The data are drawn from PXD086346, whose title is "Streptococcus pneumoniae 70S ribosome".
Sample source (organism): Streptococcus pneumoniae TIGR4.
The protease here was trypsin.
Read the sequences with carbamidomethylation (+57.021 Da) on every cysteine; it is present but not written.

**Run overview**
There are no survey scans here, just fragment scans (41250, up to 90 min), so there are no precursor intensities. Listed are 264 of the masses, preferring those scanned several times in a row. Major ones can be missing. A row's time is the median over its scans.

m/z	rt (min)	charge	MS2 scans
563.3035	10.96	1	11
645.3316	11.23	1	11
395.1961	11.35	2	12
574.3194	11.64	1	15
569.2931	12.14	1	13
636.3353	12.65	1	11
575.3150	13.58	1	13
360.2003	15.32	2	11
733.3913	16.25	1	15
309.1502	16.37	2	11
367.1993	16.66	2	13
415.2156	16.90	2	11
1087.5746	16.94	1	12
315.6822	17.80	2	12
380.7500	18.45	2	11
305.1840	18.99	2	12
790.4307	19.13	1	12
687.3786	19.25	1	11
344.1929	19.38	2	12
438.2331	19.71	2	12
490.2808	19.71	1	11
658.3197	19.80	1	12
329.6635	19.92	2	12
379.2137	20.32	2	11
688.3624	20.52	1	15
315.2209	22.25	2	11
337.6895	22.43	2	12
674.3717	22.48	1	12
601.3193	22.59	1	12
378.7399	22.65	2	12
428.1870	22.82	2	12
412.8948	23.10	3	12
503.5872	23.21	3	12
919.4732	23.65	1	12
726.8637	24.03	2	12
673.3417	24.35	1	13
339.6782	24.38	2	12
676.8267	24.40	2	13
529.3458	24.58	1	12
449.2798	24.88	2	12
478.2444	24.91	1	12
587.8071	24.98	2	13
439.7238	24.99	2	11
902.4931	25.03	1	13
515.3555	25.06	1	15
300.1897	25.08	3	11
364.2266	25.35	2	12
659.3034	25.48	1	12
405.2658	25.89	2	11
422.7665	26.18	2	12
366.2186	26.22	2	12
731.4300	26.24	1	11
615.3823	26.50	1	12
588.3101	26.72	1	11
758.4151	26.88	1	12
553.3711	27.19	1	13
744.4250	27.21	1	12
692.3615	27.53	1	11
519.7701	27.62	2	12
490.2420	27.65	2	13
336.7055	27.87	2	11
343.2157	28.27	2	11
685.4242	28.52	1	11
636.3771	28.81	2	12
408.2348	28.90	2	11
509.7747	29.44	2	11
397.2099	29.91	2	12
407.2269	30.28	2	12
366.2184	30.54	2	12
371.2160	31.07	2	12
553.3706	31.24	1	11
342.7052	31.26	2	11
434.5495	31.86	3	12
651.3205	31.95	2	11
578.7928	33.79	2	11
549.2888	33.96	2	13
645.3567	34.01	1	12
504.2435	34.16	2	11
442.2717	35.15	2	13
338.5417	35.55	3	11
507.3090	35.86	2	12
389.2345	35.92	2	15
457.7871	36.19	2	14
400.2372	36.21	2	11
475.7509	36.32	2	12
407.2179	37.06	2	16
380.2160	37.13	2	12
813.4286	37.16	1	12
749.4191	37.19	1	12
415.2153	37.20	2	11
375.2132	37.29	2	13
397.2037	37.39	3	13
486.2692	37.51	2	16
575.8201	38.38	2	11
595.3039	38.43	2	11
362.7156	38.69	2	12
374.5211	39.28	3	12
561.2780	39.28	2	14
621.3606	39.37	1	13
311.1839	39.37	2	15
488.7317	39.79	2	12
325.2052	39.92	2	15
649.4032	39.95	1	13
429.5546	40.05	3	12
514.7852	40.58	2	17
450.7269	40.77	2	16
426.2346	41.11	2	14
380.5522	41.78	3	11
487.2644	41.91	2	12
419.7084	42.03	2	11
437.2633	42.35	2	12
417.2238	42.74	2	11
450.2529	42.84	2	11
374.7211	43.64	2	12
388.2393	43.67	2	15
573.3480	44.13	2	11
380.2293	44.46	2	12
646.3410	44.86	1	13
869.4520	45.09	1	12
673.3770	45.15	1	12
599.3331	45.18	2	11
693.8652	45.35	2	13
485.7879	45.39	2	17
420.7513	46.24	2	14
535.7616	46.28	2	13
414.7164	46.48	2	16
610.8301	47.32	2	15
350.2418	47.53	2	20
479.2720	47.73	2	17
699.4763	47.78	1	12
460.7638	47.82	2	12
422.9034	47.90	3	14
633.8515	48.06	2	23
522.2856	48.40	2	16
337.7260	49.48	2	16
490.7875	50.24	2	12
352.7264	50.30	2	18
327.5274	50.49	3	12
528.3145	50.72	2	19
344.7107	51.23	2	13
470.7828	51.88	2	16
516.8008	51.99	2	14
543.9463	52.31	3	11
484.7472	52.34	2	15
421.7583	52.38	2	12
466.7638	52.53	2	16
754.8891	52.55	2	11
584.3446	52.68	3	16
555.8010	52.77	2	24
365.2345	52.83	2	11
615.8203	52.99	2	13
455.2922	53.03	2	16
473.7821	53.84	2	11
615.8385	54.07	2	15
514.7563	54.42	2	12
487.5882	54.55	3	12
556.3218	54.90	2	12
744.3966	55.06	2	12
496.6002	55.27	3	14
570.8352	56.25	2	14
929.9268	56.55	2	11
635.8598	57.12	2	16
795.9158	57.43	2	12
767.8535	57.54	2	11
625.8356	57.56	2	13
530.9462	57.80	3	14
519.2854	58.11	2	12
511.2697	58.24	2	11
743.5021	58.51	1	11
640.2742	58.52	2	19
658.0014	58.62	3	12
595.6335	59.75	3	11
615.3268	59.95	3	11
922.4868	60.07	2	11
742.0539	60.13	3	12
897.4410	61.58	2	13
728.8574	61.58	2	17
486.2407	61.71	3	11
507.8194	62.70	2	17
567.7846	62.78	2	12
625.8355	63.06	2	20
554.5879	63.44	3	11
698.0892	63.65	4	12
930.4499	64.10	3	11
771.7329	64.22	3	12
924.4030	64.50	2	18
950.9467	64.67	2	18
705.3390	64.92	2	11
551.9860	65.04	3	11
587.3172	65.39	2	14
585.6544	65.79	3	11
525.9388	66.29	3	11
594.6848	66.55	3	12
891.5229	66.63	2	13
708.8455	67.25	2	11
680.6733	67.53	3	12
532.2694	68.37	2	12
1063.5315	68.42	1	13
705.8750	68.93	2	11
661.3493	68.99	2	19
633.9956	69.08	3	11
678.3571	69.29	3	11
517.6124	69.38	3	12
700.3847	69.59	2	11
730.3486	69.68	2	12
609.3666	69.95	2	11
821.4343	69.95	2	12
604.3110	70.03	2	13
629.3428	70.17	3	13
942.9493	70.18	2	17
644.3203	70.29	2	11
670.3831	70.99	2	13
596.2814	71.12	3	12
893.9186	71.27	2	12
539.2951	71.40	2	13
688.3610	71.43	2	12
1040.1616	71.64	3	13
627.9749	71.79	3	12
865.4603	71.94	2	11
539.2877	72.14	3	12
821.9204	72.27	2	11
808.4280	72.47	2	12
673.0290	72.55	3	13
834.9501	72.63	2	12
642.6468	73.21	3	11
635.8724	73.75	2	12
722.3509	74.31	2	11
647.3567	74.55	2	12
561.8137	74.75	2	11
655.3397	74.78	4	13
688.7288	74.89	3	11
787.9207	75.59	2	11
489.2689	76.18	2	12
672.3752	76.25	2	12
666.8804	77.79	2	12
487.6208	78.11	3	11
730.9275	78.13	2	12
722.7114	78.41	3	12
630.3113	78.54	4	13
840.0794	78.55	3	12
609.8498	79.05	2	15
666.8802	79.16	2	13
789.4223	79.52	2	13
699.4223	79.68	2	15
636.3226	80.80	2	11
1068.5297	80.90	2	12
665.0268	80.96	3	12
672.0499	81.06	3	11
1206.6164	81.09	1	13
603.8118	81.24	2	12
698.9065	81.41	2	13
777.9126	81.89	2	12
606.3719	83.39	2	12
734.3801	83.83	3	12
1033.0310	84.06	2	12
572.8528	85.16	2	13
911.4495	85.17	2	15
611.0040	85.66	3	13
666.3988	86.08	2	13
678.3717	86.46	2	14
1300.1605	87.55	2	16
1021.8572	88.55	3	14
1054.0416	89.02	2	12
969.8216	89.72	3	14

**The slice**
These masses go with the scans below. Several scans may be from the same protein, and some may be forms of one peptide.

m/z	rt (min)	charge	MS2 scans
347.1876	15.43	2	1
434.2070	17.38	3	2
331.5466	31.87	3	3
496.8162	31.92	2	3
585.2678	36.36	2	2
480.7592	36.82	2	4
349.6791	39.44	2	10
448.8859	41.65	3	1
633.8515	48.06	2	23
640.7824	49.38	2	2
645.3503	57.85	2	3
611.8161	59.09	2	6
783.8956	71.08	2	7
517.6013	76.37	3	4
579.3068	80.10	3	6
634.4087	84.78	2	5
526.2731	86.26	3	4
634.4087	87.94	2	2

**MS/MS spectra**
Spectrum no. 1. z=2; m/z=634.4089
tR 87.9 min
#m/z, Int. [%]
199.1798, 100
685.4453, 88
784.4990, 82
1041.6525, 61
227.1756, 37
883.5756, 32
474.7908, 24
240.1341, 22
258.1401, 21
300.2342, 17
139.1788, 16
Best match: LIGTVVGLLNIR
Estimated probability: 90%
Next best: none
Fragment ions: 685.4453 = y6; 784.4990 = y7 +V; 883.5756 = y8 +V; 1041.6525 = y10 +GT; 227.1756 = b2 +LI; 199.1798 = a2

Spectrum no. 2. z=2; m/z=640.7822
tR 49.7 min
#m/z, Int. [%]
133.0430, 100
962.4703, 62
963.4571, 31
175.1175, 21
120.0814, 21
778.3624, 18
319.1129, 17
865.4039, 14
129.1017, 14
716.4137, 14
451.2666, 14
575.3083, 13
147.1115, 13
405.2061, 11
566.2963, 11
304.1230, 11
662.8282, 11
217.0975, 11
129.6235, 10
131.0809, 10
Best match: SACPSPDDYLR
Estimated probability: 99%
Next best: none
Fragment ions: 175.1175 = y1 +R; 451.2666 = y3 +YL; 566.2963 = y4 +D; 778.3624 = y6 +PD; 865.4039 = y7 +S; 962.4703 = y8 +P; 319.1129 = b3 +SAC; 131.0809 = a2; 133.0430 = immonium C(cam)

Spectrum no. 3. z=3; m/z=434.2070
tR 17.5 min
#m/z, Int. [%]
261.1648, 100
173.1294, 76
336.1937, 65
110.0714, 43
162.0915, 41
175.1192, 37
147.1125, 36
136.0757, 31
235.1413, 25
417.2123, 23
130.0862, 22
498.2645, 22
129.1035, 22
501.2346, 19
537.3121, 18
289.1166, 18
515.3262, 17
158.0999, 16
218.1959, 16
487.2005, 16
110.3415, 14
Best match: unassigned

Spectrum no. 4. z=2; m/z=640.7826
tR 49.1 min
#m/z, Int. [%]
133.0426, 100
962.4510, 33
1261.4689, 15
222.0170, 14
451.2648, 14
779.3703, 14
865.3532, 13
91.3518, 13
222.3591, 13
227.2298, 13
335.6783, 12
Best match: SACPSPDDYLR
Estimated probability: 60%
Next best: none
Fragment ions: 451.2648 = y3 +YLR; 962.4510 = y8; 133.0426 = immonium C(cam)

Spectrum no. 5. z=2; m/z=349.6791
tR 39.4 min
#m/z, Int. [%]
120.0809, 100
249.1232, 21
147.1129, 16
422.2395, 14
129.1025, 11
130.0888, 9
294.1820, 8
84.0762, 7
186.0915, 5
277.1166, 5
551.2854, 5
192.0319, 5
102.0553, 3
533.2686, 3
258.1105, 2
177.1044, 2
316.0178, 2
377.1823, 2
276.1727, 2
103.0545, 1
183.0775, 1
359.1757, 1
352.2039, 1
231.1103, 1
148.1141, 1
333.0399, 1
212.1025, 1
Best match: none found

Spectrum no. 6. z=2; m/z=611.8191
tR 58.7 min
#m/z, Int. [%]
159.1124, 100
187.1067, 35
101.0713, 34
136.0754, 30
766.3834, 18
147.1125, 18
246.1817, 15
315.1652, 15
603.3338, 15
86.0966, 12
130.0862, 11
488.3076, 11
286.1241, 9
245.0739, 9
Best match: SVQAAYDELVK
Estimated probability: 99%
Next best: none
Fragment ions: 147.1125 = y1 +K; 246.1817 = y2 +V; 488.3076 = y4 +EL; 603.3338 = y5 +D; 187.1067 = b2 +SV; 315.1652 = b3 +Q; 130.0862 = y1-NH3; 159.1124 = a2; 245.0739 = int DE; 86.0966 = immonium L/I; 101.0713 = immonium Q; 136.0754 = immonium Y

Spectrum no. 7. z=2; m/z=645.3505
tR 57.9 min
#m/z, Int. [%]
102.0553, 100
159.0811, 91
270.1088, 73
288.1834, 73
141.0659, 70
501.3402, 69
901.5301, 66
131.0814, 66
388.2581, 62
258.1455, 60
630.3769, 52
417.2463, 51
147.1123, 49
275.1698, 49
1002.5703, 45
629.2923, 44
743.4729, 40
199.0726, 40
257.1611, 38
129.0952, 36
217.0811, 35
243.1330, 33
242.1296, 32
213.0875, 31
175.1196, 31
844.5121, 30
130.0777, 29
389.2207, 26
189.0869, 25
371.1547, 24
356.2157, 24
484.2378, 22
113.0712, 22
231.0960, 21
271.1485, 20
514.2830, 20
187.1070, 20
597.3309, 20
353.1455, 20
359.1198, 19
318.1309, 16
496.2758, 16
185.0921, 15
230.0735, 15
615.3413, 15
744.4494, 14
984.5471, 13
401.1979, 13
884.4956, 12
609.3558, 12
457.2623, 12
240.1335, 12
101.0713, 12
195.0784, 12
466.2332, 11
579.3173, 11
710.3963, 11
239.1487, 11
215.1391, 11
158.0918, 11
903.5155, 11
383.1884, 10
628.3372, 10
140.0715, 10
Best match: ASETGTLELLQK
Estimated probability: 99%
Next best: none
Fragment ions: 147.1123 = y1 +K; 275.1698 = y2 +Q; 388.2581 = y3 +L; 501.3402 = y4 +L; 630.3769 = y5 +E; 743.4729 = y6 +L; 844.5121 = y7 +T; 901.5301 = y8 +G; 1002.5703 = y9 +T; 257.1611 = y2-H2O; 258.1455 = y2-NH3; 884.4956 = y8-NH3; 141.0659 = b2-H2O; 270.1088 = b3-H2O; 371.1547 = b4-H2O; 131.0814 = a2; 318.1309 = int SET; 356.2157 = int LEL; 457.2623 = int TLEL; 101.0713 = immonium Q; 102.0553 = immonium E

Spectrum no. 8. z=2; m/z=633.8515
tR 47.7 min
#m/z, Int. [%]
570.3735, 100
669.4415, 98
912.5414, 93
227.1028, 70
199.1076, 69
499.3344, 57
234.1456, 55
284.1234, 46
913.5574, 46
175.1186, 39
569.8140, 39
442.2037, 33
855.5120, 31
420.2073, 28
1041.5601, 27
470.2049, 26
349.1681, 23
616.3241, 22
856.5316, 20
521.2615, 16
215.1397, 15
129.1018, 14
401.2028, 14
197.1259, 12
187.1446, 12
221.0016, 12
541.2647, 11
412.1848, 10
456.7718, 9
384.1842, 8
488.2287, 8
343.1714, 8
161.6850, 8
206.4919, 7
Best match: GAPEGWVAPVKR
Estimated probability: 99%
Next best: none
Fragment ions: 175.1186 = y1 +R; 499.3344 = y4 +PVK; 570.3735 = y5 +A; 669.4415 = y6 +V; 855.5120 = y7 +W; 912.5414 = y8 +G; 456.7718 = y8 2+; 569.8140 = y10 2+ +PE; 412.1848 = b5; 384.1842 = a5; 199.1076 = int PE-CO; 227.1028 = int PE; 284.1234 = int PEG; 470.2049 = int PEGW

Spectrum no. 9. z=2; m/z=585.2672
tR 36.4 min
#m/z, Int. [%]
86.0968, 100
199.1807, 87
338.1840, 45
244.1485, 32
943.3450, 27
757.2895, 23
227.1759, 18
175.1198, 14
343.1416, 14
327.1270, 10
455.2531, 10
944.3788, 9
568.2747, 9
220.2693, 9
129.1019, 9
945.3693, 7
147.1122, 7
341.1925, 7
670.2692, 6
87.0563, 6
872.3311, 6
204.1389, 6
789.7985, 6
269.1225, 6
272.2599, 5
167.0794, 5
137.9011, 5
Best match: IIADSGCDYR
Estimated probability: 99%
Next best: none
Fragment ions: 175.1198 = y1 +R; 338.1840 = y2 +Y; 670.2692 = y5 +GCD; 757.2895 = y6 +S; 872.3311 = y7 +D; 943.3450 = y8 +A; 227.1759 = b2 +II; 327.1270 = y5-NH3 2+; 199.1807 = a2; 86.0968 = immonium L/I

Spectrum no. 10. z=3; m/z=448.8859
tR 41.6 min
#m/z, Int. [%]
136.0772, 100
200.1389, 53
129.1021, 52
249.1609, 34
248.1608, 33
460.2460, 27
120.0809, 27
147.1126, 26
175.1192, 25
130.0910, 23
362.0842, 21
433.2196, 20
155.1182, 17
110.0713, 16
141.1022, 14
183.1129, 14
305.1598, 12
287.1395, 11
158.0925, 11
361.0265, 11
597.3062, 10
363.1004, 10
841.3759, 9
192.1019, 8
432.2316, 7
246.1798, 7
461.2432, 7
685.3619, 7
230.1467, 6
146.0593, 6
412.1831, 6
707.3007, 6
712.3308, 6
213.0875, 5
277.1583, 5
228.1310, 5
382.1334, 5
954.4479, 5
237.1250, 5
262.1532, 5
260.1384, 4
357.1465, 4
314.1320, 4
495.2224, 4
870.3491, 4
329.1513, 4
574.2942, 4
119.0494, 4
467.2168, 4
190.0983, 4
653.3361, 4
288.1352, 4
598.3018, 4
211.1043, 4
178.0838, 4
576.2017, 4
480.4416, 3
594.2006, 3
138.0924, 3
Best match: NIYLEDHPDTK
Estimated probability: 99%
Next best: none
Fragment ions: 147.1126 = y1 +K; 248.1608 = y2 +T; 460.2460 = y4 +PD; 597.3062 = y5 +H; 712.3308 = y6 +D; 841.3759 = y7 +E; 954.4479 = y8 +L; 228.1310 = b2 +NI; 129.1021 = y1-H2O; 230.1467 = y2-H2O; 412.1831 = y7-H2O 2+; 211.1043 = b2-NH3; 200.1389 = a2; 213.0875 = int PD; 249.1609 = int IY-CO; 277.1583 = int IY; 495.2224 = int LEDH; 110.0713 = immonium H; 136.0772 = immonium Y

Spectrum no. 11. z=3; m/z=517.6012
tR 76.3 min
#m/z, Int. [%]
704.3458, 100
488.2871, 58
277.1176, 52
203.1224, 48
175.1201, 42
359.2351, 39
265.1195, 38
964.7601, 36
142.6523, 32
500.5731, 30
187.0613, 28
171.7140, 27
Best match: VMFEIAGVSEEIAR
Estimated probability: 90%
Next best: none
Fragment ions: 175.1201 = y1 +R; 359.2351 = y3 +IA; 488.2871 = y4 +E; 704.3458 = y6 +SE; 203.1224 = a2; 277.1176 = int FE

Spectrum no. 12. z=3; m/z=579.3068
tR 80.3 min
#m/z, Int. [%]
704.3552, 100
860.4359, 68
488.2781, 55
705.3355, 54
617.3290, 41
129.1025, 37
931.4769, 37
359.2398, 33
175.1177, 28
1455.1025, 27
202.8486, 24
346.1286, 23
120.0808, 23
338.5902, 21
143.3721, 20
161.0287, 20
Compared with scan 11, the neutral mass is about 185.12 Da heavier. The peaks in common include that scan's y1, y3, y4 and y6.
Best match: GKVMFEIAGVSEEIAR
Estimated probability: 90%
Next best: none
Fragment ions: 175.1177 = y1 +R; 359.2398 = y3 +IA; 488.2781 = y4 +E; 617.3290 = y5 +E; 704.3552 = y6 +S; 860.4359 = y8 +GV; 931.4769 = y9 +A; 120.0808 = immonium F

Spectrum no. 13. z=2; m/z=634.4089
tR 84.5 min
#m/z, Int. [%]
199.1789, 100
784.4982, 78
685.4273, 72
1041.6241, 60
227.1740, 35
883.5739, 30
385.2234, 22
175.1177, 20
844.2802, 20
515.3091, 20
The same precursor as scan 1, but 3 min earlier. Shared peaks include scan 1's b2, y7 and y8.
Best match: LIGTVVGLLNIR
Estimated probability: 90%
Next best: none
Fragment ions: 175.1177 = y1 +R; 685.4273 = y6; 784.4982 = y7 +V; 883.5739 = y8 +V; 1041.6241 = y10 +GT; 227.1740 = b2 +LI; 385.2234 = y3-NH3; 199.1789 = a2

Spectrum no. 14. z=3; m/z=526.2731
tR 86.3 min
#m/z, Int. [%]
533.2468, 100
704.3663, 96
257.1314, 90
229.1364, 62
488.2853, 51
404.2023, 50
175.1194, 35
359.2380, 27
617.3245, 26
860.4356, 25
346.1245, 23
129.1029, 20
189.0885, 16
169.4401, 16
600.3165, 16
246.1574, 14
Against scan 11, this peptide measures about 26.02 Da heavier. The peaks in common include scan 11's y1, y3 and y4.
Best match: [Delta:H(2)C(2)]-VMFEIAGVSEEIAR
Estimated probability: 90%
Next best: none
Fragment ions: 175.1194 = y1 +R; 246.1574 = y2 +A; 359.2380 = y3 +I; 488.2853 = y4 +E; 617.3245 = y5 +E; 704.3663 = y6 +S; 860.4356 = y8 +GV; 257.1314 = b2 +[Delta:H(2)C(2)]-VM; 404.2023 = b3 +F; 533.2468 = b4 +E; 229.1364 = a2; 346.1245 = int SEE

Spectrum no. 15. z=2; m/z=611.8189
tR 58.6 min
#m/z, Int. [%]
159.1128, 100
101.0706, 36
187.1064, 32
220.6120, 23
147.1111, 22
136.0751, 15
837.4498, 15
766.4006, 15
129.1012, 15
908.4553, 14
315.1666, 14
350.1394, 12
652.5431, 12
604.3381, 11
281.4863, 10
Same precursor as scan 6 and at about the same time. The peaks in common include that scan's b2, b3 and y1.
Best match: SVQAAYDELVK
Estimated probability: 99%
Next best: none
Fragment ions: 147.1111 = y1 +K; 766.4006 = y6; 837.4498 = y7 +A; 908.4553 = y8 +A; 187.1064 = b2 +SV; 315.1666 = b3 +Q; 129.1012 = y1-H2O; 159.1128 = a2; 101.0706 = immonium Q; 136.0751 = immonium Y

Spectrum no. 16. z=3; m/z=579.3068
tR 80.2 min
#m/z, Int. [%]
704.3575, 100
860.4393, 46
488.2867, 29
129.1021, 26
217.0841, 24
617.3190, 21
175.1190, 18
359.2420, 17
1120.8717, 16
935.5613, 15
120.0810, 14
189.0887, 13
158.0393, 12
The same precursor as scan 12 and at about the same time. The peaks in common include scan 12's y1, y3, y4, y5, y6 and y8.
Best match: GKVMFEIAGVSEEIAR
Estimated probability: 90%
Next best: none
Fragment ions: 175.1190 = y1 +R; 359.2420 = y3 +IA; 488.2867 = y4 +E; 617.3190 = y5 +E; 704.3575 = y6 +S; 860.4393 = y8 +GV; 189.0887 = int SE-CO; 217.0841 = int SE; 120.0810 = immonium F

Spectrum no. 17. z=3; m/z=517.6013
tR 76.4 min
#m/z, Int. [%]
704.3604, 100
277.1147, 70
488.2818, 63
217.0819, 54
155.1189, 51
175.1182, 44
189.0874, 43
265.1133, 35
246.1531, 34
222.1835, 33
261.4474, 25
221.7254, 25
Same precursor as scan 11 and at about the same time. The peaks in common include scan 11's y1, y4 and y6.
Best match: VMFEIAGVSEEIAR
Estimated probability: 90%
Next best: none
Fragment ions: 175.1182 = y1 +R; 246.1531 = y2 +A; 488.2818 = y4 +EI; 704.3604 = y6 +SE; 189.0874 = int SE-CO; 217.0819 = int SE

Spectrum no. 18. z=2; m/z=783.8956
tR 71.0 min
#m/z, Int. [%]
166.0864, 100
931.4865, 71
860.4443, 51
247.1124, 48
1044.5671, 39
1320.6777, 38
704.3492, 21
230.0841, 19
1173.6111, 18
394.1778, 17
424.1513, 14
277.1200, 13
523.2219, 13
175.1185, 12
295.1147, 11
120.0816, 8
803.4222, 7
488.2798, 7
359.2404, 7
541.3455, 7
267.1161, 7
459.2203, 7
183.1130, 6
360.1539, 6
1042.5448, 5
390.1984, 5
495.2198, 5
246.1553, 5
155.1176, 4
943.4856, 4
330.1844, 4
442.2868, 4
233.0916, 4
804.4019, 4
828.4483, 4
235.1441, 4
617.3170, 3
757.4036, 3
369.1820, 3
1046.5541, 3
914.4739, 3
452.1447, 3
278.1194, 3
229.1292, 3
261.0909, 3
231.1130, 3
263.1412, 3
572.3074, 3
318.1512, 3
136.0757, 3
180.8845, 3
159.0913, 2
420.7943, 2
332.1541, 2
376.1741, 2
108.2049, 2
Compared with scan 17, the neutral mass is about 15.99 Da heavier. The peaks in common include that scan's y1, y2, y4 and y6.
Best match: VM[Oxidation]FEIAGVSEEIAR
Estimated probability: 99%
Next best: none
Fragment ions: 175.1185 = y1 +R; 246.1553 = y2 +A; 359.2404 = y3 +I; 488.2798 = y4 +E; 617.3170 = y5 +E; 704.3492 = y6 +S; 803.4222 = y7 +V; 860.4443 = y8 +G; 931.4865 = y9 +A; 1044.5671 = y10 +I; 1173.6111 = y11 +E; 1320.6777 = y12 +F; 247.1124 = b2 +VM[Oxidation]; 394.1778 = b3 +F; 523.2219 = b4 +E; 229.1292 = y2-NH3; 183.1130 = b2-CH4SO; 376.1741 = b3-H2O; 459.2203 = b4-CH4SO; 572.3074 = b5-CH4SO; 277.1200 = int FE; 390.1984 = int FEI; 424.1513 = int M[Oxidation]FE; 120.0816 = immonium F

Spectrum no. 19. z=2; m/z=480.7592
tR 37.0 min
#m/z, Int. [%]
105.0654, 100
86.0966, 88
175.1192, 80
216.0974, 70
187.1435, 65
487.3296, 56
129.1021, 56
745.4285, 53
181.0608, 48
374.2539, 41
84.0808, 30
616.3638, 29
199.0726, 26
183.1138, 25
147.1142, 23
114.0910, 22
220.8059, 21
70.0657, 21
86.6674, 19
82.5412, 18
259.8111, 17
Best match: none found

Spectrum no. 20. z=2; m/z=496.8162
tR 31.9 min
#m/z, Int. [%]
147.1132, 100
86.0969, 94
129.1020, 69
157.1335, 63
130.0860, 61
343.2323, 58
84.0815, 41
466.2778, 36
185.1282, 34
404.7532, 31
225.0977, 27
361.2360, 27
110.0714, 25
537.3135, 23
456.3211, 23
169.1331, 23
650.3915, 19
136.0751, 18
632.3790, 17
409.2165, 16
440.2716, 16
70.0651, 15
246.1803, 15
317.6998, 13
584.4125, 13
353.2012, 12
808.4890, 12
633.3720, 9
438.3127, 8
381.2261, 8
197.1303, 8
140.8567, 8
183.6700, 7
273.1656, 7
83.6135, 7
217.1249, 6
Best match: LASHKLPVK
Estimated probability: 99%
Next best: none
Fragment ions: 147.1132 = y1 +K; 246.1803 = y2 +V; 343.2323 = y3 +P; 456.3211 = y4 +L; 584.4125 = y5 +K; 361.2360 = y6 2+ +H; 808.4890 = y7 +S; 404.7532 = y7 2+; 440.2716 = y8 2+ +A; 185.1282 = b2 +LA; 409.2165 = b4 +SH; 537.3135 = b5 +K; 650.3915 = b6 +L; 129.1020 = y1-H2O; 130.0860 = y1-NH3; 632.3790 = b6-H2O; 633.3720 = b6-NH3; 157.1335 = a2; 225.0977 = int SH; 466.2778 = int SHKL; 70.0651 = immonium P; 84.0815 = immonium K-NH3; 86.0969 = immonium L/I; 110.0714 = immonium H

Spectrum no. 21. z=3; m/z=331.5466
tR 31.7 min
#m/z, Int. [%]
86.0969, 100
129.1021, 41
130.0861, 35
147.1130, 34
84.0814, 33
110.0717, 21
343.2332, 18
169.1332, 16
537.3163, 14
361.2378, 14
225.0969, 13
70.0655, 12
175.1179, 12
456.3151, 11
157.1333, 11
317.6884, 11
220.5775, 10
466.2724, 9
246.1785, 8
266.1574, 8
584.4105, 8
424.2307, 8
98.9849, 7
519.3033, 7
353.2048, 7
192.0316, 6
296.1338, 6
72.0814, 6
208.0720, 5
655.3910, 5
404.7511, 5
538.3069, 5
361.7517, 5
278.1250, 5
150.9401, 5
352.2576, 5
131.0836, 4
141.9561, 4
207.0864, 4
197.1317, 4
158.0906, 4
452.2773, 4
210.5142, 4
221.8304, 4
The same neutral mass as scan 20, at another charge and at about the same time. Recurring here: that scan's b5, y1, y2, y3, y4, y5, y6 2+ and y7 2+.
Best match: LASHKLPVK
Estimated probability: 99%
Next best: none
Fragment ions: 147.1130 = y1 +K; 246.1785 = y2 +V; 343.2332 = y3 +P; 456.3151 = y4 +L; 584.4105 = y5 +K; 361.2378 = y6 2+ +H; 404.7511 = y7 2+ +S; 537.3163 = b5; 129.1021 = y1-H2O; 130.0861 = y1-NH3; 519.3033 = b5-H2O; 157.1333 = a2; 207.0864 = int SH-H2O; 225.0969 = int SH; 266.1574 = int HK; 278.1250 = int ASH-H2O; 296.1338 = int ASH; 424.2307 = int ASHK; 466.2724 = int SHKL; 70.0655 = immonium P; 72.0814 = immonium V; 84.0814 = immonium K-NH3; 86.0969 = immonium L/I; 110.0717 = immonium H

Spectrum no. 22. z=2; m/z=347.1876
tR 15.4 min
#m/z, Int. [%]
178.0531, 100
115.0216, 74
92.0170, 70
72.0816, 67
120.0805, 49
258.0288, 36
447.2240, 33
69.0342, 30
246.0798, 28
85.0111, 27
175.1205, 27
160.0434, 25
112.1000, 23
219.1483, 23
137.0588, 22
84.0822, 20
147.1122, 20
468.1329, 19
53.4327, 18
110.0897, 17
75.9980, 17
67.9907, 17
Best match: unknown

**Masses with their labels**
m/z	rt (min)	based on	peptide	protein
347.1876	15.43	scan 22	unlabelled	-
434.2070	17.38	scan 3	unlabelled	-
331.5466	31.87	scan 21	LASHKLPVK	rplP
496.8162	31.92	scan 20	LASHKLPVK	rplP
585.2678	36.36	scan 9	IIADSGCDYR	SP_0742
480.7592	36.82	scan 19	unlabelled	-
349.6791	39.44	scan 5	unlabelled	-
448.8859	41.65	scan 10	NIYLEDHPDTK	SP_0742
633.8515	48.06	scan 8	GAPEGWVAPVKR	rplP
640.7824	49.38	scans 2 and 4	SACPSPDDYLR	SP_0742
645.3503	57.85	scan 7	ASETGTLELLQK	SP_0742
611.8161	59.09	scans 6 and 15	SVQAAYDELVK	SP_0742
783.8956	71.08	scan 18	VM[Oxidation]FEIAGVSEEIAR	rplP
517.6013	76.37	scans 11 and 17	VMFEIAGVSEEIAR	rplP
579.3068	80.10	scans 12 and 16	GKVMFEIAGVSEEIAR	rplP
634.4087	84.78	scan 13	LIGTVVGLLNIR	SP_0742
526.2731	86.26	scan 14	[Delta:H(2)C(2)]-VMFEIAGVSEEIAR	rplP
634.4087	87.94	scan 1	LIGTVVGLLNIR	SP_0742

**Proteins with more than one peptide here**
- Scans 1, 2, 6, 7, 9, 10, 13 and 15: 6 peptides of DegV domain-containing protein SP_0742 (SP_0742, Q97RQ6). These scans cover residues 5-14, 63-73, 102-112, 177-188, 193-204 and 211-221 of its 281 residues. Scan 4 may belong here too.
- Scans 8, 11, 12, 14, 16, 17, 18, 20 and 21: 4 peptides of Large ribosomal subunit protein uL16 (rplP, P0A475). These scans cover residues 88-115 and 120-128 of its 137 residues.